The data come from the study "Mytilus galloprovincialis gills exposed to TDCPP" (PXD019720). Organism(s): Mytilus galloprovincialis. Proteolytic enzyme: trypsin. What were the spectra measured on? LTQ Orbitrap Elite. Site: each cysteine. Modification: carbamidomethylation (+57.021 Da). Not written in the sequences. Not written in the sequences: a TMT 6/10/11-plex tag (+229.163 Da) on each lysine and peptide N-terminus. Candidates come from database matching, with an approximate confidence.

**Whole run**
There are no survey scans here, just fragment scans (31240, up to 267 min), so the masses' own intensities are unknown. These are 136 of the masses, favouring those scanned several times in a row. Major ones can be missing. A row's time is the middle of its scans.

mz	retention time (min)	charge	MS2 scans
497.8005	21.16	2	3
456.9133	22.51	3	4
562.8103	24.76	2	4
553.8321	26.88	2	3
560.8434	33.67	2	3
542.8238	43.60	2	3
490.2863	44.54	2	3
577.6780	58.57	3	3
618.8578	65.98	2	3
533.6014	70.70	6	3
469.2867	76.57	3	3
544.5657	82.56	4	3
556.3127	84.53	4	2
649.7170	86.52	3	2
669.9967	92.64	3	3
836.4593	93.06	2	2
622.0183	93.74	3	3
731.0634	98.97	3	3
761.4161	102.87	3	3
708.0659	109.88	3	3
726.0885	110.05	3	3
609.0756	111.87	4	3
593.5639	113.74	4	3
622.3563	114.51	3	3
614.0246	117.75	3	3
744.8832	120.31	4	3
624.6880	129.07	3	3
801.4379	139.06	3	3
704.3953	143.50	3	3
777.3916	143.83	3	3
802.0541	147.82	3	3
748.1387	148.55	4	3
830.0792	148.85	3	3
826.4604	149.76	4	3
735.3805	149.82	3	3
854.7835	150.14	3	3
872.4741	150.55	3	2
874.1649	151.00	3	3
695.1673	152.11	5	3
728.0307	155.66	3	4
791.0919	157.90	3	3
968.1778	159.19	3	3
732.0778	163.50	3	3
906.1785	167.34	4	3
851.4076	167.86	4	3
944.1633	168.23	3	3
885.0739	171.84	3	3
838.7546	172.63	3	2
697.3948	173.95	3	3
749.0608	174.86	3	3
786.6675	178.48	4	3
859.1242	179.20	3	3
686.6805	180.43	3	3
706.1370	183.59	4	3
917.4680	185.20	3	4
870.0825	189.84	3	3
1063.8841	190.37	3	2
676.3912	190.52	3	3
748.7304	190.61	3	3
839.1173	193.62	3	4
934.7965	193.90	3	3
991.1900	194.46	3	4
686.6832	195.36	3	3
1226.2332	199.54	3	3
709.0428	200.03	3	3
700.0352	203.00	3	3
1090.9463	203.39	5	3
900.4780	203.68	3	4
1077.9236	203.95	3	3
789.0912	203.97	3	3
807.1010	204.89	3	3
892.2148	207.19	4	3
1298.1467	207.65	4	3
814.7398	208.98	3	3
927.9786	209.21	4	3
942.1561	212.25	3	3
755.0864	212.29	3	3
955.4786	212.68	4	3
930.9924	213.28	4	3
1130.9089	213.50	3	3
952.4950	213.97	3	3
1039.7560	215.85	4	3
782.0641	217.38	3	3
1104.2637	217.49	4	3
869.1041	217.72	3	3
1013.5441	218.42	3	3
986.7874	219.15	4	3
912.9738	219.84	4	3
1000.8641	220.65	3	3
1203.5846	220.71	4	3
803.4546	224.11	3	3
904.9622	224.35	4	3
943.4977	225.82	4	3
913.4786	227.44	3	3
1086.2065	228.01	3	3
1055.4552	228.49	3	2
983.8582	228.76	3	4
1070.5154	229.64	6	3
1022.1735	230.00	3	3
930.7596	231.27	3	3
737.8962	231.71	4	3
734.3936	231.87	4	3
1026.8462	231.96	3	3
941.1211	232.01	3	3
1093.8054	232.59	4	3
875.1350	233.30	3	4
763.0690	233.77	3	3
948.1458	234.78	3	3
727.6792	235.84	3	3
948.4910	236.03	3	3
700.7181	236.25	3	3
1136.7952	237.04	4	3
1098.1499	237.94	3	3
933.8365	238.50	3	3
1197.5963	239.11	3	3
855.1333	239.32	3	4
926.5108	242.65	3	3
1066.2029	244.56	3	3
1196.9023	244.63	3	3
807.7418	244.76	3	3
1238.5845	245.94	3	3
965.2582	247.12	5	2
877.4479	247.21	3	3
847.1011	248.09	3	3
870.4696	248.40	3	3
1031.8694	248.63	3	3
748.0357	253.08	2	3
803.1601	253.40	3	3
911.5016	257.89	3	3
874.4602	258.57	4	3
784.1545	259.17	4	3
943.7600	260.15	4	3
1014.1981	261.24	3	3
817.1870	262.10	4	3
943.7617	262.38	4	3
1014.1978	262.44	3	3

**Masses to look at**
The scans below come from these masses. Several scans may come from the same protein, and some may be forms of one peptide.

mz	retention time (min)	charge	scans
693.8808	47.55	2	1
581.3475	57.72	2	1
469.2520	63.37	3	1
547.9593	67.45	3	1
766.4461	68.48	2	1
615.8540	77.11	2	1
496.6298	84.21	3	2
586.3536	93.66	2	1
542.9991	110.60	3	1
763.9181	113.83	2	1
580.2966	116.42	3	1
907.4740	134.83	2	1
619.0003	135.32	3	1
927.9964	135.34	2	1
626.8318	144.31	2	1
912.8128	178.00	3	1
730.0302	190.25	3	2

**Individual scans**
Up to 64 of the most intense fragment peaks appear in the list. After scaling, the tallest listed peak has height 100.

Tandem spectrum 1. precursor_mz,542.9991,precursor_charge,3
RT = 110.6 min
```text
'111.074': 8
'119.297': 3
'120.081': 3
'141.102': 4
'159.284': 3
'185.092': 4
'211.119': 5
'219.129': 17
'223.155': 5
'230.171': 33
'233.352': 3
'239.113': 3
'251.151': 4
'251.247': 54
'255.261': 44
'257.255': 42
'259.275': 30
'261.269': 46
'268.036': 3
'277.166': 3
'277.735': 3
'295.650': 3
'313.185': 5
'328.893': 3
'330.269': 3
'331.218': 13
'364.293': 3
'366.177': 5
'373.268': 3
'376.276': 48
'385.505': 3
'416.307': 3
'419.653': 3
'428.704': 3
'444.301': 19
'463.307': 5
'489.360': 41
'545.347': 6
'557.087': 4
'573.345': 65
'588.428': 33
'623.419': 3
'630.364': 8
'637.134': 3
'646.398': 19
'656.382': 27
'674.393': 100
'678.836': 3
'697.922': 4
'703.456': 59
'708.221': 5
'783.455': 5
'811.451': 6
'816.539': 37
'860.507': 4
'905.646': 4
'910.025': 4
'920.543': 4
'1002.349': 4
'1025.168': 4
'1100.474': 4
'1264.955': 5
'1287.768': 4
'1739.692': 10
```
Leading candidate: TLETHLDVIK
Posterior probability: 0.99
From: Enhancer of mRNA-decapping protein 4 (MGAL_10B064160, A0A8B6DVG0)
Peak annotations:
```text
'111.074': 8 <?>
'119.297': 3 <?>
'120.081': 3 <?>
'141.102': 4 <?>
'159.284': 3 <?>
'185.092': 4 <?>
'211.119': 5 <internal TH-CO>
'219.129': 17 <?>
'223.155': 5 <internal HL-CO>
'230.171': 33 <tag ion>
'233.352': 3 <?>
'239.113': 3 <internal TH>
'251.151': 4 <internal HL>
'251.247': 54 <?>
'255.261': 44 <?>
'257.255': 42 <?>
'259.275': 30 <?>
'261.269': 46 <?>
'268.036': 3 <?>
'277.166': 3 <?>
'277.735': 3 <?>
'295.650': 3 <?>
'313.185': 5 <?>
'328.893': 3 <?>
'330.269': 3 <?>
'331.218': 13 <b1+>
'364.293': 3 <?>
'366.177': 5 <internal HLD>
'373.268': 3 <?>
'376.276': 48 <y1+>
'385.505': 3 <?>
'416.307': 3 <a2+>
'419.653': 3 <?>
'428.704': 3 <?>
'444.301': 19 <b2+>
'463.307': 5 <?>
'489.360': 41 <y2+>
'545.347': 6 <a3+>
'557.087': 4 <?>
'573.345': 65 <b3+>
'588.428': 33 <y3+>
'623.419': 3 <?>
'630.364': 8 <?>
'637.134': 3 <?>
'646.398': 19 <a4+>
'656.382': 27 <b4-H2O+>
'674.393': 100 <b4+>
'678.836': 3 <?>
'697.922': 4 <?>
'703.456': 59 <y4+>
'708.221': 5 <?>
'783.455': 5 <a5+>
'811.451': 6 <b5+>
'816.539': 37 <y5+>
'860.507': 4 <?>
'905.646': 4 <?>
'910.025': 4 <?>
'920.543': 4 <?>
'1002.349': 4 <?>
'1025.168': 4 <?>
'1100.474': 4 <?>
'1264.955': 5 <?>
'1287.768': 4 <?>
'1739.692': 10 <?>
```

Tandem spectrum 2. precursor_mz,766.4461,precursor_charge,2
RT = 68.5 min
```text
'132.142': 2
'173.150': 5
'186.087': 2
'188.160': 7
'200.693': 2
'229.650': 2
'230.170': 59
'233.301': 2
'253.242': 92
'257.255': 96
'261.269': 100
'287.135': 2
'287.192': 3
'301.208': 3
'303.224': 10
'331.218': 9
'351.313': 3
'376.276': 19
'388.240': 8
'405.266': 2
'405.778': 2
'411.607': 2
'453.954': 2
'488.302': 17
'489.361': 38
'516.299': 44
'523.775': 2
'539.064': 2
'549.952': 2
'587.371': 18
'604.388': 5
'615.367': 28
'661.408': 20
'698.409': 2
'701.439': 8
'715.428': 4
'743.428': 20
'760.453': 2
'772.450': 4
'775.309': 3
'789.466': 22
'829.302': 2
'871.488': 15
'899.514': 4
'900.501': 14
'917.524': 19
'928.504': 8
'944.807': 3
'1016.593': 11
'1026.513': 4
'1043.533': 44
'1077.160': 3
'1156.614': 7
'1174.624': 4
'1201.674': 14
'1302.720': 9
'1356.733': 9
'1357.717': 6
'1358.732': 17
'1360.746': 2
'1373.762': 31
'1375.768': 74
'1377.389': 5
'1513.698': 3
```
Leading candidate: TGQVQQGDLK
Posterior probability: 0.99
From: Actin-modulator (MGAL_10B052904, A0A8B6HHG6)
Peak annotations:
```text
'132.142': 2 <?>
'173.150': 5 <?>
'186.087': 2 <internal GQ>
'188.160': 7 <?>
'200.693': 2 <?>
'229.650': 2 <?>
'230.170': 59 <tag ion>
'233.301': 2 <?>
'253.242': 92 <?>
'257.255': 96 <?>
'261.269': 100 <?>
'287.135': 2 <?>
'287.192': 3 <?>
'301.208': 3 <?>
'303.224': 10 <a1+>
'331.218': 9 <b1+>
'351.313': 3 <?>
'376.276': 19 <y1+>
'388.240': 8 <b2+>
'405.266': 2 <?>
'405.778': 2 <?>
'411.607': 2 <?>
'453.954': 2 <?>
'488.302': 17 <a3+>
'489.361': 38 <y2+>
'516.299': 44 <b3+>
'523.775': 2 <?>
'539.064': 2 <?>
'549.952': 2 <?>
'587.371': 18 <a4+>
'604.388': 5 <y3+>
'615.367': 28 <b4+>
'661.408': 20 <y4+>
'698.409': 2 <?>
'701.439': 8 <?>
'715.428': 4 <a5+>
'743.428': 20 <b5+>
'760.453': 2 <?>
'772.450': 4 <?>
'775.309': 3 <?>
'789.466': 22 <y5+>
'829.302': 2 <?>
'871.488': 15 <b6+>
'899.514': 4 <y6-H2O+>
'900.501': 14 <y6-NH3+>
'917.524': 19 <y6+>
'928.504': 8 <b7+>
'944.807': 3 <?>
'1016.593': 11 <y7+>
'1026.513': 4 <b8-NH3+>
'1043.533': 44 <b8+>
'1077.160': 3 <?>
'1156.614': 7 <b9+>
'1174.624': 4 <?>
'1201.674': 14 <y9+>
'1302.720': 9 <?>
'1356.733': 9 <?>
'1357.717': 6 <?>
'1358.732': 17 <?>
'1360.746': 2 <?>
'1373.762': 31 <?>
'1375.768': 74 <?>
'1377.389': 5 <?>
'1513.698': 3 <?>
```

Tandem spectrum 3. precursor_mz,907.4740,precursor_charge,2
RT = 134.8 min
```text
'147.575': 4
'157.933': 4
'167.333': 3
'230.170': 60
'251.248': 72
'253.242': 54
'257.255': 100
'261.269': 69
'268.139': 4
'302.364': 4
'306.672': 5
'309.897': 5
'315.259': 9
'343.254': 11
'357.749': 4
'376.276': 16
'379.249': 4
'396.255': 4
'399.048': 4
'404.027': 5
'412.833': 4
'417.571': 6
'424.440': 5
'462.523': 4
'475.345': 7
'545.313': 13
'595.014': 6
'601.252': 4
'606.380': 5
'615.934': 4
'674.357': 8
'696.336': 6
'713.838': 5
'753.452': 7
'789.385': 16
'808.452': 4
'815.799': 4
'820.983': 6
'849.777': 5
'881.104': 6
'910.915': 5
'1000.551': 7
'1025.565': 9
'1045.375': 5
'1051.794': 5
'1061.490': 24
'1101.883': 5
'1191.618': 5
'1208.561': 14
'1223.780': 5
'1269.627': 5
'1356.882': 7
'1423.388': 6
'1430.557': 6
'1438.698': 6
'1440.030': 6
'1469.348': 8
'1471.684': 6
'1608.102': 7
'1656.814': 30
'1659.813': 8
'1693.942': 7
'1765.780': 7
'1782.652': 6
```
Leading candidate: LSDEDTGNFMVK
Posterior probability: 0.99
From: Uncharacterized protein (MGAL_10B013248, A0A8B6HHL6)
Peak annotations:
```text
'147.575': 4 <?>
'157.933': 4 <?>
'167.333': 3 <?>
'230.170': 60 <tag ion>
'251.248': 72 <?>
'253.242': 54 <?>
'257.255': 100 <?>
'261.269': 69 <?>
'268.139': 4 <?>
'302.364': 4 <?>
'306.672': 5 <?>
'309.897': 5 <?>
'315.259': 9 <a1+>
'343.254': 11 <b1+>
'357.749': 4 <?>
'376.276': 16 <y1+>
'379.249': 4 <?>
'396.255': 4 <?>
'399.048': 4 <?>
'404.027': 5 <?>
'412.833': 4 <?>
'417.571': 6 <?>
'424.440': 5 <?>
'462.523': 4 <?>
'475.345': 7 <y2+>
'545.313': 13 <b3+>
'595.014': 6 <?>
'601.252': 4 <?>
'606.380': 5 <y3+>
'615.934': 4 <?>
'674.357': 8 <b4+>
'696.336': 6 <?>
'713.838': 5 <?>
'753.452': 7 <y4+>
'789.385': 16 <b5+>
'808.452': 4 <?>
'815.799': 4 <?>
'820.983': 6 <?>
'849.777': 5 <?>
'881.104': 6 <?>
'910.915': 5 <?>
'1000.551': 7 <?>
'1025.565': 9 <y7+>
'1045.375': 5 <?>
'1051.794': 5 <?>
'1061.490': 24 <b8+>
'1101.883': 5 <?>
'1191.618': 5 <?>
'1208.561': 14 <b9+>
'1223.780': 5 <?>
'1269.627': 5 <y9+>
'1356.882': 7 <?>
'1423.388': 6 <?>
'1430.557': 6 <?>
'1438.698': 6 <?>
'1440.030': 6 <?>
'1469.348': 8 <?>
'1471.684': 6 <y11+>
'1608.102': 7 <?>
'1656.814': 30 <?>
'1659.813': 8 <?>
'1693.942': 7 <?>
'1765.780': 7 <?>
'1782.652': 6 <?>
```

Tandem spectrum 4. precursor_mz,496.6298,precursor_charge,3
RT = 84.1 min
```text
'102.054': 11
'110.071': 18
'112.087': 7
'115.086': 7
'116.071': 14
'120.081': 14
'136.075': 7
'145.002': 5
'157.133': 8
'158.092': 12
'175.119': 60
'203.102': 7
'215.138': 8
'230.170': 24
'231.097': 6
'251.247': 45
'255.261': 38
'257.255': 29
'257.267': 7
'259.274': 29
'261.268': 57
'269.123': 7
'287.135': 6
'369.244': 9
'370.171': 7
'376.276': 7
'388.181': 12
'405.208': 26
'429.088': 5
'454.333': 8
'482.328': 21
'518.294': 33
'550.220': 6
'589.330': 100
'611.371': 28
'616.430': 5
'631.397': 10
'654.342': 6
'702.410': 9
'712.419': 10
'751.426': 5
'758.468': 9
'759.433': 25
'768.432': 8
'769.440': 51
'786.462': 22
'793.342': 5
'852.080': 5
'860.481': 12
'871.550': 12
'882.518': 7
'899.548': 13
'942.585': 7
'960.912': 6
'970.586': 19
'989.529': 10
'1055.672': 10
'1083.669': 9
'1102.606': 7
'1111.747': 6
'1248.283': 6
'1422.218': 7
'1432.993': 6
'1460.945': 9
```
Leading candidate: RLETGIALTER
Posterior probability: 0.99
From: A-kinase anchor protein 14 (MGAL_10B037003, A0A8B6G407)
Peak annotations:
```text
'102.054': 11 <imm E>
'110.071': 18 <?>
'112.087': 7 <imm R-NH3>
'115.086': 7 <?>
'116.071': 14 <?>
'120.081': 14 <?>
'136.075': 7 <?>
'145.002': 5 <?>
'157.133': 8 <?>
'158.092': 12 <y1-NH3+>
'175.119': 60 <y1+>
'203.102': 7 <internal ET-CO>
'215.138': 8 <internal LT>
'230.170': 24 <tag ion>
'231.097': 6 <internal ET>
'251.247': 45 <?>
'255.261': 38 <?>
'257.255': 29 <?>
'257.267': 7 <?>
'259.274': 29 <?>
'261.268': 57 <?>
'269.123': 7 <?>
'287.135': 6 <y2-NH3+>
'369.244': 9 <?>
'370.171': 7 <?>
'376.276': 7 <?>
'388.181': 12 <y3-NH3+>
'405.208': 26 <y3+>
'429.088': 5 <?>
'454.333': 8 <?>
'482.328': 21 <b2-NH3+>
'518.294': 33 <y4+>
'550.220': 6 <?>
'589.330': 100 <y5+>
'611.371': 28 <b3-NH3+>
'616.430': 5 <?>
'631.397': 10 <?>
'654.342': 6 <?>
'702.410': 9 <y6+>
'712.419': 10 <b4-NH3+>
'751.426': 5 <?>
'758.468': 9 <a5+>
'759.433': 25 <y7+>
'768.432': 8 <?>
'769.440': 51 <b5-NH3+>
'786.462': 22 <b5+>
'793.342': 5 <?>
'852.080': 5 <?>
'860.481': 12 <y8+>
'871.550': 12 <a6+>
'882.518': 7 <b6-NH3+>
'899.548': 13 <b6+>
'942.585': 7 <a7+>
'960.912': 6 <?>
'970.586': 19 <b7+>
'989.529': 10 <y9+>
'1055.672': 10 <a8+>
'1083.669': 9 <b8+>
'1102.606': 7 <y10+>
'1111.747': 6 <?>
'1248.283': 6 <?>
'1422.218': 7 <?>
'1432.993': 6 <?>
'1460.945': 9 <?>
```

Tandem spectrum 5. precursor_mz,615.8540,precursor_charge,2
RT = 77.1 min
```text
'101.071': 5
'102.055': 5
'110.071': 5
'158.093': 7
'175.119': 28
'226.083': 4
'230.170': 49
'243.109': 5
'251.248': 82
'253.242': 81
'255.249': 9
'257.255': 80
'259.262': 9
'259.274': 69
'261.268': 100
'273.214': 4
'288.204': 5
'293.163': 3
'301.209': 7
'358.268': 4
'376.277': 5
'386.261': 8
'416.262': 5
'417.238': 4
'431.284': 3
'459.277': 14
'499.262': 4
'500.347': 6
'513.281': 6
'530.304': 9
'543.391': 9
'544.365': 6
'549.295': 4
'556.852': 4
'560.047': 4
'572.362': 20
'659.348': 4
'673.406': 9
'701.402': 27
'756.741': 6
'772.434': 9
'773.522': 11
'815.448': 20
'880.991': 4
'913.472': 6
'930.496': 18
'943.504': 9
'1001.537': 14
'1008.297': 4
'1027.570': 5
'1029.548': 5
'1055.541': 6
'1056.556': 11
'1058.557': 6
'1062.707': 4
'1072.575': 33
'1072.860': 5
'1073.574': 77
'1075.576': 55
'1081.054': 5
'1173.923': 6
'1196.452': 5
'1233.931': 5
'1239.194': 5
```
Leading candidate: AGTLENQLR
Posterior probability: 0.99
From: Uncharacterized protein (MGAL_10B009204, A0A8B6ENC1)
Peak annotations:
```text
'101.071': 5 <imm Q>
'102.055': 5 <imm E>
'110.071': 5 <?>
'158.093': 7 <y1-NH3+>
'175.119': 28 <y1+>
'226.083': 4 <?>
'230.170': 49 <tag ion>
'243.109': 5 <?>
'251.248': 82 <?>
'253.242': 81 <?>
'255.249': 9 <?>
'257.255': 80 <?>
'259.262': 9 <?>
'259.274': 69 <?>
'261.268': 100 <?>
'273.214': 4 <a1+>
'288.204': 5 <y2+>
'293.163': 3 <?>
'301.209': 7 <b1+>
'358.268': 4 <?>
'376.277': 5 <?>
'386.261': 8 <?>
'416.262': 5 <y3+>
'417.238': 4 <?>
'431.284': 3 <a3+>
'459.277': 14 <b3+>
'499.262': 4 <?>
'500.347': 6 <?>
'513.281': 6 <y4-NH3+>
'530.304': 9 <y4+>
'543.391': 9 <?>
'544.365': 6 <a4+>
'549.295': 4 <?>
'556.852': 4 <?>
'560.047': 4 <?>
'572.362': 20 <b4+>
'659.348': 4 <y5+>
'673.406': 9 <a5+>
'701.402': 27 <b5+>
'756.741': 6 <?>
'772.434': 9 <y6+>
'773.522': 11 <?>
'815.448': 20 <b6+>
'880.991': 4 <?>
'913.472': 6 <y8-NH3+>
'930.496': 18 <y8+>
'943.504': 9 <b7+>
'1001.537': 14 <?>
'1008.297': 4 <?>
'1027.570': 5 <?>
'1029.548': 5 <?>
'1055.541': 6 <?>
'1056.556': 11 <?>
'1058.557': 6 <?>
'1062.707': 4 <?>
'1072.575': 33 <?>
'1072.860': 5 <?>
'1073.574': 77 <?>
'1075.576': 55 <?>
'1081.054': 5 <?>
'1173.923': 6 <?>
'1196.452': 5 <?>
'1233.931': 5 <?>
'1239.194': 5 <?>
```

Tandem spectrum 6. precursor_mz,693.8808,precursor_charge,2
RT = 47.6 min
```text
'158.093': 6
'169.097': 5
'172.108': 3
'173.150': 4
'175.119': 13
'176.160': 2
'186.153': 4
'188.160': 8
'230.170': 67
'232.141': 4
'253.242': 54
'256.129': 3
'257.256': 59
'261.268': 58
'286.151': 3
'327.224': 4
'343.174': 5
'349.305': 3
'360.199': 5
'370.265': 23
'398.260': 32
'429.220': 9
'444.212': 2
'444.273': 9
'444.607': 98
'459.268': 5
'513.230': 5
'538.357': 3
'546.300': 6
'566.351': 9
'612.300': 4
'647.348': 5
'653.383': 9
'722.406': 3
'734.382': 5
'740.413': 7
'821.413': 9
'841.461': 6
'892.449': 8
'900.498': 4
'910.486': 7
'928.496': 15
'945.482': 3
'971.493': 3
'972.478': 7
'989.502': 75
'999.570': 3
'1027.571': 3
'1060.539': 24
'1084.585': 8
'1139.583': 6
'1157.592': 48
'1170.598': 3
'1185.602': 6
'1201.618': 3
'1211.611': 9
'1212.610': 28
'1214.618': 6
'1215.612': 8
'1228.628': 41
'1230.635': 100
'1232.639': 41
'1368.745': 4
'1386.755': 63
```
Leading candidate: PAPASSTSVGAGR
Posterior probability: 0.99
From: Protein transport protein SEC61 subunit beta (MGAL_10B027958, A0A8B6HF43)
Peak annotations:
```text
'158.093': 6 <y1-NH3+>
'169.097': 5 <?>
'172.108': 3 <?>
'173.150': 4 <?>
'175.119': 13 <y1+>
'176.160': 2 <?>
'186.153': 4 <?>
'188.160': 8 <?>
'230.170': 67 <tag ion>
'232.141': 4 <y2+>
'253.242': 54 <?>
'256.129': 3 <internal PAS>
'257.256': 59 <?>
'261.268': 58 <?>
'286.151': 3 <y3-NH3+>
'327.224': 4 <b1+>
'343.174': 5 <y4-NH3+>
'349.305': 3 <?>
'360.199': 5 <y4+>
'370.265': 23 <a2+>
'398.260': 32 <b2+>
'429.220': 9 <?>
'444.212': 2 <internal PASST>
'444.273': 9 <?>
'444.607': 98 <?>
'459.268': 5 <y5+>
'513.230': 5 <?>
'538.357': 3 <a4+>
'546.300': 6 <y6+>
'566.351': 9 <b4+>
'612.300': 4 <?>
'647.348': 5 <y7+>
'653.383': 9 <b5+>
'722.406': 3 <b6-H2O+>
'734.382': 5 <y8+>
'740.413': 7 <b6+>
'821.413': 9 <y9+>
'841.461': 6 <b7+>
'892.449': 8 <y10+>
'900.498': 4 <a8+>
'910.486': 7 <b8-H2O+>
'928.496': 15 <b8+>
'945.482': 3 <?>
'971.493': 3 <y11-H2O+>
'972.478': 7 <y11-NH3+>
'989.502': 75 <y11+>
'999.570': 3 <a9+>
'1027.571': 3 <b9+>
'1060.539': 24 <y12+>
'1084.585': 8 <b10+>
'1139.583': 6 <?>
'1157.592': 48 <?>
'1170.598': 3 <?>
'1185.602': 6 <?>
'1201.618': 3 <?>
'1211.611': 9 <?>
'1212.610': 28 <?>
'1214.618': 6 <?>
'1215.612': 8 <?>
'1228.628': 41 <?>
'1230.635': 100 <?>
'1232.639': 41 <?>
'1368.745': 4 <?>
'1386.755': 63 <precursor+>
```

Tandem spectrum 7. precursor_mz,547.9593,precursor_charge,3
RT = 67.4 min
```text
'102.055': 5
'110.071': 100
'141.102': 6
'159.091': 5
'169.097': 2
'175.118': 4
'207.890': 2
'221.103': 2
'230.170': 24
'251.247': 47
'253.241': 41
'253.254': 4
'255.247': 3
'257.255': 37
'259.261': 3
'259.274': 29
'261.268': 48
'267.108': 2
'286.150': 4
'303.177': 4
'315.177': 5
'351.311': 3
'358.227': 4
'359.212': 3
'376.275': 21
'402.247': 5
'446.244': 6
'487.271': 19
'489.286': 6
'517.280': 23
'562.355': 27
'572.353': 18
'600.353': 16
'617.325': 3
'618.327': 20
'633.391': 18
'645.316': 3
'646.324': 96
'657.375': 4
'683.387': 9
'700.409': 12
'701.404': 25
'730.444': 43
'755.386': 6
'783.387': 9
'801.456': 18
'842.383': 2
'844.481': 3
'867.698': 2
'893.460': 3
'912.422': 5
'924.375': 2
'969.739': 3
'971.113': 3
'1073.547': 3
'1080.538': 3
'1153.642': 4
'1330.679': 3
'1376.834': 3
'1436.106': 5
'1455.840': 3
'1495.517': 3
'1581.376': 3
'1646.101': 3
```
Leading candidate: ESAEHEPAWK
Posterior probability: 0.99
From: Actin-modulator (MGAL_10B052904, A0A8B6HHG6)
Peak annotations:
```text
'102.055': 5 <imm E>
'110.071': 100 <imm H>
'141.102': 6 <internal PA-CO>
'159.091': 5 <imm W>
'169.097': 2 <internal PA>
'175.118': 4 <?>
'207.890': 2 <?>
'221.103': 2 <?>
'230.170': 24 <tag ion>
'251.247': 47 <?>
'253.241': 41 <?>
'253.254': 4 <?>
'255.247': 3 <?>
'257.255': 37 <?>
'259.261': 3 <?>
'259.274': 29 <?>
'261.268': 48 <?>
'267.108': 2 <internal EH>
'286.150': 4 <?>
'303.177': 4 <?>
'315.177': 5 <?>
'351.311': 3 <?>
'358.227': 4 <?>
'359.212': 3 <b1+>
'376.275': 21 <y1+>
'402.247': 5 <?>
'446.244': 6 <b2+>
'487.271': 19 <?>
'489.286': 6 <a3+>
'517.280': 23 <b3+>
'562.355': 27 <y2+>
'572.353': 18 <?>
'600.353': 16 <?>
'617.325': 3 <?>
'618.327': 20 <a4+>
'633.391': 18 <y3+>
'645.316': 3 <?>
'646.324': 96 <b4+>
'657.375': 4 <?>
'683.387': 9 <?>
'700.409': 12 <?>
'701.404': 25 <?>
'730.444': 43 <y4+>
'755.386': 6 <a5+>
'783.387': 9 <b5+>
'801.456': 18 <?>
'842.383': 2 <?>
'844.481': 3 <?>
'867.698': 2 <?>
'893.460': 3 <?>
'912.422': 5 <b6+>
'924.375': 2 <?>
'969.739': 3 <?>
'971.113': 3 <?>
'1073.547': 3 <?>
'1080.538': 3 <?>
'1153.642': 4 <?>
'1330.679': 3 <?>
'1376.834': 3 <?>
'1436.106': 5 <?>
'1455.840': 3 <?>
'1495.517': 3 <?>
'1581.376': 3 <?>
'1646.101': 3 <?>
```

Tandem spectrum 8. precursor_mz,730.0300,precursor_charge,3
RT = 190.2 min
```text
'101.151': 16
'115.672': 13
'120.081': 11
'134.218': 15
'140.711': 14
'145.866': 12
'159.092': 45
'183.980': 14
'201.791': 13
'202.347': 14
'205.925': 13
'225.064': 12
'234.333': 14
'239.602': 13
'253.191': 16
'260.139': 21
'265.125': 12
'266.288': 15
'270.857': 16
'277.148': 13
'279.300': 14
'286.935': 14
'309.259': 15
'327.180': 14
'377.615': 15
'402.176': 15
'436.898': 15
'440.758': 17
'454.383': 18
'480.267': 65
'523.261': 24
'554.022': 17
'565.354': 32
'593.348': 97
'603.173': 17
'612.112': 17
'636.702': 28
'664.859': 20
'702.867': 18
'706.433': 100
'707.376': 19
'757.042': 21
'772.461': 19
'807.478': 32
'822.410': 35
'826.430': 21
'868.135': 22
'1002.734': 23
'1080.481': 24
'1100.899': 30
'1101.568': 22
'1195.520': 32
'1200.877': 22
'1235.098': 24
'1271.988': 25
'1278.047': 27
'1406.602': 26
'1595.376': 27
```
Leading candidate: SYLITWDEEDAISNFR
Posterior probability: 0.99
From: Uncharacterized protein (MGAL_10B013248, A0A8B6HHL6)
Peak annotations:
```text
'101.151': 16 <?>
'115.672': 13 <?>
'120.081': 11 <imm F>
'134.218': 15 <?>
'140.711': 14 <?>
'145.866': 12 <?>
'159.092': 45 <imm W>
'183.980': 14 <?>
'201.791': 13 <?>
'202.347': 14 <?>
'205.925': 13 <?>
'225.064': 12 <?>
'234.333': 14 <?>
'239.602': 13 <?>
'253.191': 16 <?>
'260.139': 21 <?>
'265.125': 12 <?>
'266.288': 15 <?>
'270.857': 16 <?>
'277.148': 13 <?>
'279.300': 14 <?>
'286.935': 14 <?>
'309.259': 15 <?>
'327.180': 14 <?>
'377.615': 15 <?>
'402.176': 15 <?>
'436.898': 15 <?>
'440.758': 17 <?>
'454.383': 18 <?>
'480.267': 65 <b2+>
'523.261': 24 <y4+>
'554.022': 17 <?>
'565.354': 32 <a3+>
'593.348': 97 <b3+>
'603.173': 17 <?>
'612.112': 17 <?>
'636.702': 28 <?>
'664.859': 20 <?>
'702.867': 18 <?>
'706.433': 100 <b4+>
'707.376': 19 <y6+>
'757.042': 21 <?>
'772.461': 19 <?>
'807.478': 32 <b5+>
'822.410': 35 <y7+>
'826.430': 21 <?>
'868.135': 22 <?>
'1002.734': 23 <?>
'1080.481': 24 <y9+>
'1100.899': 30 <?>
'1101.568': 22 <?>
'1195.520': 32 <y10+>
'1200.877': 22 <?>
'1235.098': 24 <?>
'1271.988': 25 <?>
'1278.047': 27 <?>
'1406.602': 26 <?>
'1595.376': 27 <?>
```

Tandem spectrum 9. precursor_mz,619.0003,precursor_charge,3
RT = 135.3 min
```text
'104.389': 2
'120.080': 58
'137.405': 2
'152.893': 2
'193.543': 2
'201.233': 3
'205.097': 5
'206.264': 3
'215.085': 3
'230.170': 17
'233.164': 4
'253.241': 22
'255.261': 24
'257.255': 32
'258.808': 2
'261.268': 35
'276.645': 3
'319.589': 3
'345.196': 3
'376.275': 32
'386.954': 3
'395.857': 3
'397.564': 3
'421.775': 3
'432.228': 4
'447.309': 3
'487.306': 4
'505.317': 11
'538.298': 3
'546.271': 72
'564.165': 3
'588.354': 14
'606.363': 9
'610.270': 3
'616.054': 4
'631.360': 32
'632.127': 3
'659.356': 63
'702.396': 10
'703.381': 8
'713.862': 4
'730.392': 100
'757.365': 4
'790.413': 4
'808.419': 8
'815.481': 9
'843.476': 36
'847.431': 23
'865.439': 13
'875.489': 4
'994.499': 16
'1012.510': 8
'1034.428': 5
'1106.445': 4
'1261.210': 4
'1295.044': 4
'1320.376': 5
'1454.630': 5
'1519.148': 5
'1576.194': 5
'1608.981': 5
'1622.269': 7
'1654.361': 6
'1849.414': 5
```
Leading candidate: DSNLALFGSDTEK
Posterior probability: 0.99
From: Actin-modulator (MGAL_10B052904, A0A8B6HHG6)
Peak annotations:
```text
'104.389': 2 <?>
'120.080': 58 <imm F>
'137.405': 2 <?>
'152.893': 2 <?>
'193.543': 2 <?>
'201.233': 3 <?>
'205.097': 5 <internal FG>
'206.264': 3 <?>
'215.085': 3 <?>
'230.170': 17 <tag ion>
'233.164': 4 <?>
'253.241': 22 <?>
'255.261': 24 <?>
'257.255': 32 <?>
'258.808': 2 <?>
'261.268': 35 <?>
'276.645': 3 <?>
'319.589': 3 <?>
'345.196': 3 <b1+>
'376.275': 32 <y1+>
'386.954': 3 <?>
'395.857': 3 <?>
'397.564': 3 <?>
'421.775': 3 <?>
'432.228': 4 <b2+>
'447.309': 3 <?>
'487.306': 4 <y2-H2O+>
'505.317': 11 <y2+>
'538.298': 3 <?>
'546.271': 72 <b3+>
'564.165': 3 <?>
'588.354': 14 <y3-H2O+>
'606.363': 9 <y3+>
'610.270': 3 <?>
'616.054': 4 <?>
'631.360': 32 <a4+>
'632.127': 3 <?>
'659.356': 63 <b4+>
'702.396': 10 <a5+>
'703.381': 8 <y4-H2O+>
'713.862': 4 <?>
'730.392': 100 <b5+>
'757.365': 4 <?>
'790.413': 4 <y5-H2O+>
'808.419': 8 <y5+>
'815.481': 9 <a6+>
'843.476': 36 <b6+>
'847.431': 23 <y6-H2O+>
'865.439': 13 <y6+>
'875.489': 4 <?>
'994.499': 16 <y7-H2O+>
'1012.510': 8 <y7+>
'1034.428': 5 <?>
'1106.445': 4 <?>
'1261.210': 4 <?>
'1295.044': 4 <?>
'1320.376': 5 <?>
'1454.630': 5 <?>
'1519.148': 5 <?>
'1576.194': 5 <?>
'1608.981': 5 <?>
'1622.269': 7 <?>
'1654.361': 6 <?>
'1849.414': 5 <?>
```

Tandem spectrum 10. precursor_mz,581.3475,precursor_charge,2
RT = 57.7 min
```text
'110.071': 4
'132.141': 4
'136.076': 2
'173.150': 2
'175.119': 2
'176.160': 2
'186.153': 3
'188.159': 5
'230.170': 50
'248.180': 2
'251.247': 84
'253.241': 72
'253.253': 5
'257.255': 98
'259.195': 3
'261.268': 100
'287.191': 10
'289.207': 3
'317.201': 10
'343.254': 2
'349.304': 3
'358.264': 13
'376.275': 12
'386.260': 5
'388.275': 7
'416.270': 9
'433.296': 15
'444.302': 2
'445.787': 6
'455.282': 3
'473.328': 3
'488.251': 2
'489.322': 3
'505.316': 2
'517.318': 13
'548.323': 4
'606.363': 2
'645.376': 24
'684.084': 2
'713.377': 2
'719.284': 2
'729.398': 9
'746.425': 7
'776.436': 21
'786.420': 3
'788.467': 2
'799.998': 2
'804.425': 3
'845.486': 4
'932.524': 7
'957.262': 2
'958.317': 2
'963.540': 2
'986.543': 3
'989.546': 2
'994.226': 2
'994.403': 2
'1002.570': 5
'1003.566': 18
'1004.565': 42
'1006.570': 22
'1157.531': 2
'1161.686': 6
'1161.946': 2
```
Leading candidate: SVTPDGK
Posterior probability: 0.99
From: SUN domain-containing protein 1/2 (MGAL_10B065561, A0A8B6HKT2)
Peak annotations:
```text
'110.071': 4 <?>
'132.141': 4 <?>
'136.076': 2 <?>
'173.150': 2 <?>
'175.119': 2 <?>
'176.160': 2 <?>
'186.153': 3 <?>
'188.159': 5 <?>
'230.170': 50 <tag ion>
'248.180': 2 <?>
'251.247': 84 <?>
'253.241': 72 <?>
'253.253': 5 <?>
'257.255': 98 <?>
'259.195': 3 <?>
'261.268': 100 <?>
'287.191': 10 <?>
'289.207': 3 <a1+>
'317.201': 10 <b1+>
'343.254': 2 <?>
'349.304': 3 <?>
'358.264': 13 <y1-H2O+>
'376.275': 12 <y1+>
'386.260': 5 <?>
'388.275': 7 <a2+>
'416.270': 9 <b2+>
'433.296': 15 <y2+>
'444.302': 2 <?>
'445.787': 6 <?>
'455.282': 3 <?>
'473.328': 3 <?>
'488.251': 2 <?>
'489.322': 3 <a3+>
'505.316': 2 <?>
'517.318': 13 <b3+>
'548.323': 4 <y3+>
'606.363': 2 <?>
'645.376': 24 <y4+>
'684.084': 2 <?>
'713.377': 2 <?>
'719.284': 2 <?>
'729.398': 9 <b5+>
'746.425': 7 <y5+>
'776.436': 21 <?>
'786.420': 3 <b6+>
'788.467': 2 <?>
'799.998': 2 <?>
'804.425': 3 <?>
'845.486': 4 <y6+>
'932.524': 7 <?>
'957.262': 2 <?>
'958.317': 2 <?>
'963.540': 2 <?>
'986.543': 3 <?>
'989.546': 2 <?>
'994.226': 2 <?>
'994.403': 2 <?>
'1002.570': 5 <?>
'1003.566': 18 <?>
'1004.565': 42 <?>
'1006.570': 22 <?>
'1157.531': 2 <?>
'1161.686': 6 <precursor+>
'1161.946': 2 <?>
```

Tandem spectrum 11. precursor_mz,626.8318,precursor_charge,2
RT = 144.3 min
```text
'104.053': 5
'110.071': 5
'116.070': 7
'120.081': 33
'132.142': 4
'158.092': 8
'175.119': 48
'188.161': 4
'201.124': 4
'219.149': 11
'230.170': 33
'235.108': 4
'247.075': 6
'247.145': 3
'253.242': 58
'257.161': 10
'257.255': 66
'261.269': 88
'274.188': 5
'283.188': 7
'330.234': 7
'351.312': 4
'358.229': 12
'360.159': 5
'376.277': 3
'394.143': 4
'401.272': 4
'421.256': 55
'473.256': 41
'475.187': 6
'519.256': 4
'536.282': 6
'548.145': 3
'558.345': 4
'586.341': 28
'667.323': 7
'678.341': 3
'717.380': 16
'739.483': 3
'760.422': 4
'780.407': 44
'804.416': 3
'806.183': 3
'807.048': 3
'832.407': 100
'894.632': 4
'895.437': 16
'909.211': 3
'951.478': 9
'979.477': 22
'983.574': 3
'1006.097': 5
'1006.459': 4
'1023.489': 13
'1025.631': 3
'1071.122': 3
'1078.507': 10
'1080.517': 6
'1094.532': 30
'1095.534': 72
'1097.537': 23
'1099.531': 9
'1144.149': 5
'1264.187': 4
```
Leading candidate: QDLMDFVR
Posterior probability: 0.99
From: Uncharacterized protein (MGAL_10B009204, A0A8B6ENC1)
Peak annotations:
```text
'104.053': 5 <imm M>
'110.071': 5 <?>
'116.070': 7 <?>
'120.081': 33 <imm F>
'132.142': 4 <?>
'158.092': 8 <y1-NH3+>
'175.119': 48 <y1+>
'188.161': 4 <?>
'201.124': 4 <?>
'219.149': 11 <internal FV-CO>
'230.170': 33 <tag ion>
'235.108': 4 <?>
'247.075': 6 <internal MD>
'247.145': 3 <internal FV>
'253.242': 58 <?>
'257.161': 10 <y2-NH3+>
'257.255': 66 <?>
'261.269': 88 <?>
'274.188': 5 <y2+>
'283.188': 7 <?>
'330.234': 7 <a1+>
'351.312': 4 <?>
'358.229': 12 <b1+>
'360.159': 5 <internal DLM>
'376.277': 3 <?>
'394.143': 4 <internal MDF>
'401.272': 4 <?>
'421.256': 55 <y3+>
'473.256': 41 <b2+>
'475.187': 6 <internal DLMD>
'519.256': 4 <y4-NH3+>
'536.282': 6 <y4+>
'548.145': 3 <?>
'558.345': 4 <a3+>
'586.341': 28 <b3+>
'667.323': 7 <y5+>
'678.341': 3 <?>
'717.380': 16 <b4+>
'739.483': 3 <?>
'760.422': 4 <?>
'780.407': 44 <y6+>
'804.416': 3 <a5+>
'806.183': 3 <?>
'807.048': 3 <?>
'832.407': 100 <b5+>
'894.632': 4 <?>
'895.437': 16 <y7+>
'909.211': 3 <?>
'951.478': 9 <a6+>
'979.477': 22 <b6+>
'983.574': 3 <?>
'1006.097': 5 <?>
'1006.459': 4 <?>
'1023.489': 13 <?>
'1025.631': 3 <?>
'1071.122': 3 <?>
'1078.507': 10 <?>
'1080.517': 6 <?>
'1094.532': 30 <?>
'1095.534': 72 <?>
'1097.537': 23 <?>
'1099.531': 9 <?>
'1144.149': 5 <?>
'1264.187': 4 <?>
```

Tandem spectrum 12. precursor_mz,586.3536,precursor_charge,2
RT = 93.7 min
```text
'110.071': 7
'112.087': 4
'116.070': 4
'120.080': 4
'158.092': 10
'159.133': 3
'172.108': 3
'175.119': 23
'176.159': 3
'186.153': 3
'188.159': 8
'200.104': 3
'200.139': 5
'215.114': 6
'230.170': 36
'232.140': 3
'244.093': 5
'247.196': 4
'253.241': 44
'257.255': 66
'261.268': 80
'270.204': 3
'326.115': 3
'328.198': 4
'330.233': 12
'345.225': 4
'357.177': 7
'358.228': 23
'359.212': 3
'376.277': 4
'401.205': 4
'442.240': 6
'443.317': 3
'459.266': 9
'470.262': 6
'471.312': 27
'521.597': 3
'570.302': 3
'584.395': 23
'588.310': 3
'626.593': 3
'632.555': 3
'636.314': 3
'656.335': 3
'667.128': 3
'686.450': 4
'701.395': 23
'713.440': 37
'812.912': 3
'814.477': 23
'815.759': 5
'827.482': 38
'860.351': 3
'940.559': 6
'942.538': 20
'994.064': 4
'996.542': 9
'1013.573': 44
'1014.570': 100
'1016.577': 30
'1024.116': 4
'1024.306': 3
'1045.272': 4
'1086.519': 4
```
Leading candidate: QIIENIGR
Posterior probability: 0.99
From: Uncharacterized protein (MGAL_10B009204, A0A8B6ENC1)
Peak annotations:
```text
'110.071': 7 <?>
'112.087': 4 <imm R-NH3>
'116.070': 4 <?>
'120.080': 4 <?>
'158.092': 10 <y1-NH3+>
'159.133': 3 <?>
'172.108': 3 <?>
'175.119': 23 <y1+>
'176.159': 3 <?>
'186.153': 3 <?>
'188.159': 8 <?>
'200.104': 3 <?>
'200.139': 5 <?>
'215.114': 6 <y2-NH3+>
'230.170': 36 <tag ion>
'232.140': 3 <y2+>
'244.093': 5 <?>
'247.196': 4 <?>
'253.241': 44 <?>
'257.255': 66 <?>
'261.268': 80 <?>
'270.204': 3 <?>
'326.115': 3 <?>
'328.198': 4 <y3-NH3+>
'330.233': 12 <a1+>
'345.225': 4 <y3+>
'357.177': 7 <internal IEN>
'358.228': 23 <b1+>
'359.212': 3 <?>
'376.277': 4 <?>
'401.205': 4 <?>
'442.240': 6 <y4-NH3+>
'443.317': 3 <a2+>
'459.266': 9 <y4+>
'470.262': 6 <internal IIEN>
'471.312': 27 <b2+>
'521.597': 3 <?>
'570.302': 3 <y5-H2O+>
'584.395': 23 <b3+>
'588.310': 3 <y5+>
'626.593': 3 <?>
'632.555': 3 <?>
'636.314': 3 <?>
'656.335': 3 <?>
'667.128': 3 <?>
'686.450': 4 <?>
'701.395': 23 <y6+>
'713.440': 37 <b4+>
'812.912': 3 <?>
'814.477': 23 <y7+>
'815.759': 5 <?>
'827.482': 38 <b5+>
'860.351': 3 <?>
'940.559': 6 <b6+>
'942.538': 20 <?>
'994.064': 4 <?>
'996.542': 9 <?>
'1013.573': 44 <?>
'1014.570': 100 <?>
'1016.577': 30 <?>
'1024.116': 4 <?>
'1024.306': 3 <?>
'1045.272': 4 <?>
'1086.519': 4 <?>
```

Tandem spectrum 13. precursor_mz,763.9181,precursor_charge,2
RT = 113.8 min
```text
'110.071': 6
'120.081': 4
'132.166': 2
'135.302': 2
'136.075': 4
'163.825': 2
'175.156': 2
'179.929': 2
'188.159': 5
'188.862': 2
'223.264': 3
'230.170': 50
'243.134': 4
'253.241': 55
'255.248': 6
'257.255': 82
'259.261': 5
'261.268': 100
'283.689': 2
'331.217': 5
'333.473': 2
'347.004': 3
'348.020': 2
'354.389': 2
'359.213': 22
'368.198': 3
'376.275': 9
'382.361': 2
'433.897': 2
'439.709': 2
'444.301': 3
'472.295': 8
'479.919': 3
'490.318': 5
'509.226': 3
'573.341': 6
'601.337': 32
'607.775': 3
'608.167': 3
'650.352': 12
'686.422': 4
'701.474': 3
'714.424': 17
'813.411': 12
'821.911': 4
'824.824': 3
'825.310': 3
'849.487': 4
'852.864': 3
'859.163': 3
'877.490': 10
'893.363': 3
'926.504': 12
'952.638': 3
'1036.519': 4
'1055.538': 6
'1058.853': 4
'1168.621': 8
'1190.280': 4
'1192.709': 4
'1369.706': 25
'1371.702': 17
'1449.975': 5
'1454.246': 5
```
Leading candidate: ELELYCNK
Posterior probability: 0.99
From: Uncharacterized protein (MGAL_10B009204, A0A8B6ENC1)
Peak annotations:
```text
'110.071': 6 <?>
'120.081': 4 <?>
'132.166': 2 <?>
'135.302': 2 <?>
'136.075': 4 <imm Y>
'163.825': 2 <?>
'175.156': 2 <?>
'179.929': 2 <?>
'188.159': 5 <?>
'188.862': 2 <?>
'223.264': 3 <?>
'230.170': 50 <tag ion>
'243.134': 4 <?>
'253.241': 55 <?>
'255.248': 6 <?>
'257.255': 82 <?>
'259.261': 5 <?>
'261.268': 100 <?>
'283.689': 2 <?>
'331.217': 5 <a1+>
'333.473': 2 <?>
'347.004': 3 <?>
'348.020': 2 <?>
'354.389': 2 <?>
'359.213': 22 <b1+>
'368.198': 3 <?>
'376.275': 9 <y1+>
'382.361': 2 <?>
'433.897': 2 <?>
'439.709': 2 <?>
'444.301': 3 <a2+>
'472.295': 8 <b2+>
'479.919': 3 <?>
'490.318': 5 <y2+>
'509.226': 3 <?>
'573.341': 6 <a3+>
'601.337': 32 <b3+>
'607.775': 3 <?>
'608.167': 3 <?>
'650.352': 12 <y3+>
'686.422': 4 <?>
'701.474': 3 <?>
'714.424': 17 <b4+>
'813.411': 12 <y4+>
'821.911': 4 <?>
'824.824': 3 <?>
'825.310': 3 <?>
'849.487': 4 <a5+>
'852.864': 3 <?>
'859.163': 3 <?>
'877.490': 10 <b5+>
'893.363': 3 <?>
'926.504': 12 <?>
'952.638': 3 <?>
'1036.519': 4 <?>
'1055.538': 6 <y6+>
'1058.853': 4 <?>
'1168.621': 8 <y7+>
'1190.280': 4 <?>
'1192.709': 4 <?>
'1369.706': 25 <?>
'1371.702': 17 <?>
'1449.975': 5 <?>
'1454.246': 5 <?>
```

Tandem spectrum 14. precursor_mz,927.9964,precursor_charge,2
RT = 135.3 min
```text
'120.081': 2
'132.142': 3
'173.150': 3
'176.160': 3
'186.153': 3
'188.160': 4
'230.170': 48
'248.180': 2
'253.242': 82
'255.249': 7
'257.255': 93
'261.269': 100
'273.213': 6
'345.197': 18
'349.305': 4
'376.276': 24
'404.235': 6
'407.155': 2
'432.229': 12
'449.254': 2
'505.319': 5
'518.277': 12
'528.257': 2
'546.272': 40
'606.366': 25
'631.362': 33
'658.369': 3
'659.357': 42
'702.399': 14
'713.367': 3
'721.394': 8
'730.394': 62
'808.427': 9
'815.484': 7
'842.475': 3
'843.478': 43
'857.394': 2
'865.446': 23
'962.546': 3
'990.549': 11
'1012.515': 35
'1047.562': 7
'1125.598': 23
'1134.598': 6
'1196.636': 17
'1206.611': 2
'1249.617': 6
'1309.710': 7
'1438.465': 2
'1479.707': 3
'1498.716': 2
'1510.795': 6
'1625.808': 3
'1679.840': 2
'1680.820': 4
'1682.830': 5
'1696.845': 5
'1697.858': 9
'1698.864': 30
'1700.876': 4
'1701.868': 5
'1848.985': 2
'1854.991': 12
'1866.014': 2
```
The same neutral mass as scan 9, at another charge and at about the same time. The peaks in common include that scan's b5+, b6+, y1+, y2+, y3+, y5+, y6+ and y7+.
Leading candidate: DSNLALFGSDTEK
Posterior probability: 0.99
From: Actin-modulator (MGAL_10B052904, A0A8B6HHG6)
Peak annotations:
```text
'120.081': 2 <imm F>
'132.142': 3 <?>
'173.150': 3 <?>
'176.160': 3 <?>
'186.153': 3 <?>
'188.160': 4 <?>
'230.170': 48 <tag ion>
'248.180': 2 <?>
'253.242': 82 <?>
'255.249': 7 <?>
'257.255': 93 <?>
'261.269': 100 <?>
'273.213': 6 <?>
'345.197': 18 <b1+>
'349.305': 4 <?>
'376.276': 24 <y1+>
'404.235': 6 <a2+>
'407.155': 2 <internal FGSD>
'432.229': 12 <b2+>
'449.254': 2 <?>
'505.319': 5 <y2+>
'518.277': 12 <a3+>
'528.257': 2 <b3-H2O+>
'546.272': 40 <b3+>
'606.366': 25 <y3+>
'631.362': 33 <a4+>
'658.369': 3 <?>
'659.357': 42 <b4+>
'702.399': 14 <a5+>
'713.367': 3 <b5-NH3+>
'721.394': 8 <y4+>
'730.394': 62 <b5+>
'808.427': 9 <y5+>
'815.484': 7 <a6+>
'842.475': 3 <?>
'843.478': 43 <b6+>
'857.394': 2 <?>
'865.446': 23 <y6+>
'962.546': 3 <a7+>
'990.549': 11 <b7+>
'1012.515': 35 <y7+>
'1047.562': 7 <b8+>
'1125.598': 23 <y8+>
'1134.598': 6 <b9+>
'1196.636': 17 <y9+>
'1206.611': 2 <?>
'1249.617': 6 <b10+>
'1309.710': 7 <y10+>
'1438.465': 2 <?>
'1479.707': 3 <b12+>
'1498.716': 2 <?>
'1510.795': 6 <y12+>
'1625.808': 3 <?>
'1679.840': 2 <?>
'1680.820': 4 <?>
'1682.830': 5 <?>
'1696.845': 5 <?>
'1697.858': 9 <?>
'1698.864': 30 <?>
'1700.876': 4 <?>
'1701.868': 5 <?>
'1848.985': 2 <?>
'1854.991': 12 <precursor+>
'1866.014': 2 <?>
```

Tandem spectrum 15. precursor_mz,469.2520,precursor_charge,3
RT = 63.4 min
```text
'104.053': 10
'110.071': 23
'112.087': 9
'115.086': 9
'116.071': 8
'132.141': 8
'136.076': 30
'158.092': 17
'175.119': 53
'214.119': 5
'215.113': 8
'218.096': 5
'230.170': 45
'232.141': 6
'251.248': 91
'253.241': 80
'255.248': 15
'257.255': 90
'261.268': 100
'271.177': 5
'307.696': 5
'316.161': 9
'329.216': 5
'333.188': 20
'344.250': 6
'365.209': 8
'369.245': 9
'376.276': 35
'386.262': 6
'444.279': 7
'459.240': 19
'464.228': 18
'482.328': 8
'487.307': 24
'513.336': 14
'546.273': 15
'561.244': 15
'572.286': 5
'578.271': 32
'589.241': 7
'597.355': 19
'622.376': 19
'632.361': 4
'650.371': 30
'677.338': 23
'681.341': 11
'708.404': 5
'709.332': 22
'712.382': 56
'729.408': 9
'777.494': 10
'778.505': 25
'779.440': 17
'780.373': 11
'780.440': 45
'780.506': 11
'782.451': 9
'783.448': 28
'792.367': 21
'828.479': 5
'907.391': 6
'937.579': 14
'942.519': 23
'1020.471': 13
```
Leading candidate: RIDDVNMTGR
Posterior probability: 0.99
From: Uncharacterized protein (MGAL_10B009204, A0A8B6ENC1)
Peak annotations:
```text
'104.053': 10 <imm M>
'110.071': 23 <?>
'112.087': 9 <imm R-NH3>
'115.086': 9 <?>
'116.071': 8 <?>
'132.141': 8 <?>
'136.076': 30 <?>
'158.092': 17 <y1-NH3+>
'175.119': 53 <y1+>
'214.119': 5 <?>
'215.113': 8 <y2-NH3+>
'218.096': 5 <?>
'230.170': 45 <tag ion>
'232.141': 6 <y2+>
'251.248': 91 <?>
'253.241': 80 <?>
'255.248': 15 <?>
'257.255': 90 <?>
'261.268': 100 <?>
'271.177': 5 <?>
'307.696': 5 <b3++>
'316.161': 9 <y3-NH3+>
'329.216': 5 <?>
'333.188': 20 <y3+>
'344.250': 6 <?>
'365.209': 8 <b4++>
'369.245': 9 <?>
'376.276': 35 <?>
'386.262': 6 <?>
'444.279': 7 <?>
'459.240': 19 <?>
'464.228': 18 <y4+>
'482.328': 8 <b2-NH3+>
'487.307': 24 <?>
'513.336': 14 <?>
'546.273': 15 <?>
'561.244': 15 <y5-NH3+>
'572.286': 5 <?>
'578.271': 32 <y5+>
'589.241': 7 <?>
'597.355': 19 <b3-NH3+>
'622.376': 19 <?>
'632.361': 4 <?>
'650.371': 30 <?>
'677.338': 23 <y6+>
'681.341': 11 <?>
'708.404': 5 <?>
'709.332': 22 <?>
'712.382': 56 <b4-NH3+>
'729.408': 9 <b4+>
'777.494': 10 <?>
'778.505': 25 <?>
'779.440': 17 <?>
'780.373': 11 <?>
'780.440': 45 <?>
'780.506': 11 <?>
'782.451': 9 <?>
'783.448': 28 <?>
'792.367': 21 <y7+>
'828.479': 5 <b5+>
'907.391': 6 <y8+>
'937.579': 14 <?>
'942.519': 23 <b6+>
'1020.471': 13 <y9+>
```

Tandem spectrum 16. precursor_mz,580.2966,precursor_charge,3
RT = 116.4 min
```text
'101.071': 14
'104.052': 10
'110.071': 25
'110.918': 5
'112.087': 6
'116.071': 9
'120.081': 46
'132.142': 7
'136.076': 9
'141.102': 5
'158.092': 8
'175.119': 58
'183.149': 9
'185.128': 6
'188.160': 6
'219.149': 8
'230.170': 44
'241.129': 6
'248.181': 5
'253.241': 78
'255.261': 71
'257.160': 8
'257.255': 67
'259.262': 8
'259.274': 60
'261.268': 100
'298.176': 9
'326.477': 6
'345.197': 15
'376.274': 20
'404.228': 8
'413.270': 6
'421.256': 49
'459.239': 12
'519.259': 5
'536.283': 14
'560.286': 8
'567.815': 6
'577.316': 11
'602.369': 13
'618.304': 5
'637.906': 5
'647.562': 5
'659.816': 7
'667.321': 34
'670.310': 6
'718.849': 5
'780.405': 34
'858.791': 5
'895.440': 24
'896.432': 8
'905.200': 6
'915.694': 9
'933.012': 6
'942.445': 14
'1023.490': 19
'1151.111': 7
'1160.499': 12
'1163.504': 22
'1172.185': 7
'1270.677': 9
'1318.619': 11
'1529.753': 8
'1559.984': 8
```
Relative to scan 11, the neutral mass is about 486.22 Da heavier. Shared peaks include scan 11's y1+, y3+, y4+, y5+, y6+ and y7+. Shifted by that mass: that scan's b5+ to 1318.619 (b9+ here).
Leading candidate: DNTRQDLMDFVR
Posterior probability: 0.99
From: Uncharacterized protein (MGAL_10B009204, A0A8B6ENC1)
Peak annotations:
```text
'101.071': 14 <imm Q>
'104.052': 10 <imm M>
'110.071': 25 <?>
'110.918': 5 <?>
'112.087': 6 <imm R-NH3>
'116.071': 9 <?>
'120.081': 46 <imm F>
'132.142': 7 <?>
'136.076': 9 <?>
'141.102': 5 <?>
'158.092': 8 <y1-NH3+>
'175.119': 58 <y1+>
'183.149': 9 <?>
'185.128': 6 <?>
'188.160': 6 <?>
'219.149': 8 <?>
'230.170': 44 <tag ion>
'241.129': 6 <?>
'248.181': 5 <?>
'253.241': 78 <?>
'255.261': 71 <?>
'257.160': 8 <y2-NH3+>
'257.255': 67 <?>
'259.262': 8 <?>
'259.274': 60 <?>
'261.268': 100 <?>
'298.176': 9 <?>
'326.477': 6 <?>
'345.197': 15 <b1+>
'376.274': 20 <?>
'404.228': 8 <y3-NH3+>
'413.270': 6 <?>
'421.256': 49 <y3+>
'459.239': 12 <b2+>
'519.259': 5 <y4-NH3+>
'536.283': 14 <y4+>
'560.286': 8 <b3+>
'567.815': 6 <?>
'577.316': 11 <?>
'602.369': 13 <?>
'618.304': 5 <?>
'637.906': 5 <?>
'647.562': 5 <?>
'659.816': 7 <b9++>
'667.321': 34 <y5+>
'670.310': 6 <?>
'718.849': 5 <?>
'780.405': 34 <y6+>
'858.791': 5 <?>
'895.440': 24 <y7+>
'896.432': 8 <?>
'905.200': 6 <?>
'915.694': 9 <?>
'933.012': 6 <?>
'942.445': 14 <b6-NH3+>
'1023.490': 19 <y8+>
'1151.111': 7 <?>
'1160.499': 12 <?>
'1163.504': 22 <?>
'1172.185': 7 <?>
'1270.677': 9 <?>
'1318.619': 11 <b9+>
'1529.753': 8 <?>
'1559.984': 8 <?>
```

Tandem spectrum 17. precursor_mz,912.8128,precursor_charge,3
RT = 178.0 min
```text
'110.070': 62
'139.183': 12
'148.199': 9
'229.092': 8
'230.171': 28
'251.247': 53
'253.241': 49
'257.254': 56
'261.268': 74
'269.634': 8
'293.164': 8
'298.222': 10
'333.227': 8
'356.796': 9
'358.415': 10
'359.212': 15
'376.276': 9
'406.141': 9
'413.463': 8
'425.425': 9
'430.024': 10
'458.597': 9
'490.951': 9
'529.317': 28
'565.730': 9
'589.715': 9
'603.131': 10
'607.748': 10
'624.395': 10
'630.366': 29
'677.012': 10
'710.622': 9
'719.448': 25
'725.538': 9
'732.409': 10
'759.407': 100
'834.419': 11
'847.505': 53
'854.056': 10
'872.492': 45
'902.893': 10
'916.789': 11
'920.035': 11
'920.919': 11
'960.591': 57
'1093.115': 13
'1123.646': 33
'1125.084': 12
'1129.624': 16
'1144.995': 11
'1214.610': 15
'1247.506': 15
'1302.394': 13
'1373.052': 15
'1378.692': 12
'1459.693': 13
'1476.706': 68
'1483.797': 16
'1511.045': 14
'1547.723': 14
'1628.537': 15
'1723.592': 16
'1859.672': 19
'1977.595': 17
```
Leading candidate: EVATEINNNFDHYIQTLEK
Posterior probability: 0.99
From: Uncharacterized protein (MGAL_10B009204, A0A8B6ENC1)
Peak annotations:
```text
'110.070': 62 <imm H>
'139.183': 12 <?>
'148.199': 9 <?>
'229.092': 8 <internal NN>
'230.171': 28 <tag ion>
'251.247': 53 <?>
'253.241': 49 <?>
'257.254': 56 <?>
'261.268': 74 <?>
'269.634': 8 <?>
'293.164': 8 <?>
'298.222': 10 <?>
'333.227': 8 <?>
'356.796': 9 <?>
'358.415': 10 <?>
'359.212': 15 <b1+>
'376.276': 9 <y1+>
'406.141': 9 <?>
'413.463': 8 <?>
'425.425': 9 <?>
'430.024': 10 <?>
'458.597': 9 <?>
'490.951': 9 <?>
'529.317': 28 <b3+>
'565.730': 9 <?>
'589.715': 9 <?>
'603.131': 10 <?>
'607.748': 10 <?>
'624.395': 10 <?>
'630.366': 29 <b4+>
'677.012': 10 <?>
'710.622': 9 <?>
'719.448': 25 <y4+>
'725.538': 9 <?>
'732.409': 10 <?>
'759.407': 100 <b5+>
'834.419': 11 <?>
'847.505': 53 <y5+>
'854.056': 10 <?>
'872.492': 45 <b6+>
'902.893': 10 <?>
'916.789': 11 <?>
'920.035': 11 <?>
'920.919': 11 <?>
'960.591': 57 <y6+>
'1093.115': 13 <?>
'1123.646': 33 <y7+>
'1125.084': 12 <?>
'1129.624': 16 <?>
'1144.995': 11 <?>
'1214.610': 15 <b9+>
'1247.506': 15 <?>
'1302.394': 13 <?>
'1373.052': 15 <?>
'1378.692': 12 <?>
'1459.693': 13 <b11-NH3+>
'1476.706': 68 <b11+>
'1483.797': 16 <?>
'1511.045': 14 <?>
'1547.723': 14 <?>
'1628.537': 15 <?>
'1723.592': 16 <?>
'1859.672': 19 <?>
'1977.595': 17 <?>
```

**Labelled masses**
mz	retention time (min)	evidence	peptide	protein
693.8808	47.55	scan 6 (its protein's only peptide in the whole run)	PAPASSTSVGAGR	Protein transport protein SEC61 subunit beta (A0A8B6HF43) (rests on one peptide)
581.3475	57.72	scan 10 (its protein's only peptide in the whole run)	SVTPDGK	SUN domain-containing protein 1/2 (A0A8B6HKT2) (rests on one peptide)
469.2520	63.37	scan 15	RIDDVNMTGR	Uncharacterized protein (A0A8B6ENC1)
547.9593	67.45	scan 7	ESAEHEPAWK	Actin-modulator (A0A8B6HHG6)
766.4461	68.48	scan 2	TGQVQQGDLK	Actin-modulator (A0A8B6HHG6)
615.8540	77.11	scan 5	AGTLENQLR	Uncharacterized protein (A0A8B6ENC1)
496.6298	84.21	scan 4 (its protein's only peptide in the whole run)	RLETGIALTER	A-kinase anchor protein 14 (A0A8B6G407) (rests on one peptide)
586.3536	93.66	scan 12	QIIENIGR	Uncharacterized protein (A0A8B6ENC1)
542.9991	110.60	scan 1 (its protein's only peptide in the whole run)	TLETHLDVIK	Enhancer of mRNA-decapping protein 4 (A0A8B6DVG0) (rests on one peptide)
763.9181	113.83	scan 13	ELELYCNK	Uncharacterized protein (A0A8B6ENC1)
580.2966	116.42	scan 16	DNTRQDLMDFVR	Uncharacterized protein (A0A8B6ENC1)
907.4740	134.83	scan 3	LSDEDTGNFMVK	Uncharacterized protein (A0A8B6HHL6)
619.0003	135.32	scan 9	DSNLALFGSDTEK	Actin-modulator (A0A8B6HHG6)
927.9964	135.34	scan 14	DSNLALFGSDTEK	Actin-modulator (A0A8B6HHG6)
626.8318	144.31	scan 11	QDLMDFVR	Uncharacterized protein (A0A8B6ENC1)
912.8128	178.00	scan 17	EVATEINNNFDHYIQTLEK	Uncharacterized protein (A0A8B6ENC1)
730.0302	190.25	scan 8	SYLITWDEEDAISNFR	Uncharacterized protein (A0A8B6HHL6)

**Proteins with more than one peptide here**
- Scans 2, 7, 9 and 14: 3 peptides of Actin-modulator (MGAL_10B052904, A0A8B6HHG6). These scans cover residues 13-25, 30-39 and 295-304 of its 369 residues.
- Scans 3 and 8: 2 peptides of Uncharacterized protein (MGAL_10B013248, A0A8B6HHL6). These scans cover residues 410-421 and 548-563 of its 659 residues.
- Scans 5, 11, 12, 13, 15, 16 and 17: 7 peptides of Uncharacterized protein (MGAL_10B009204, A0A8B6ENC1). These scans cover residues 82-93, 169-176, 217-226, 230-237, 248-266 and 283-291 of its 691 residues.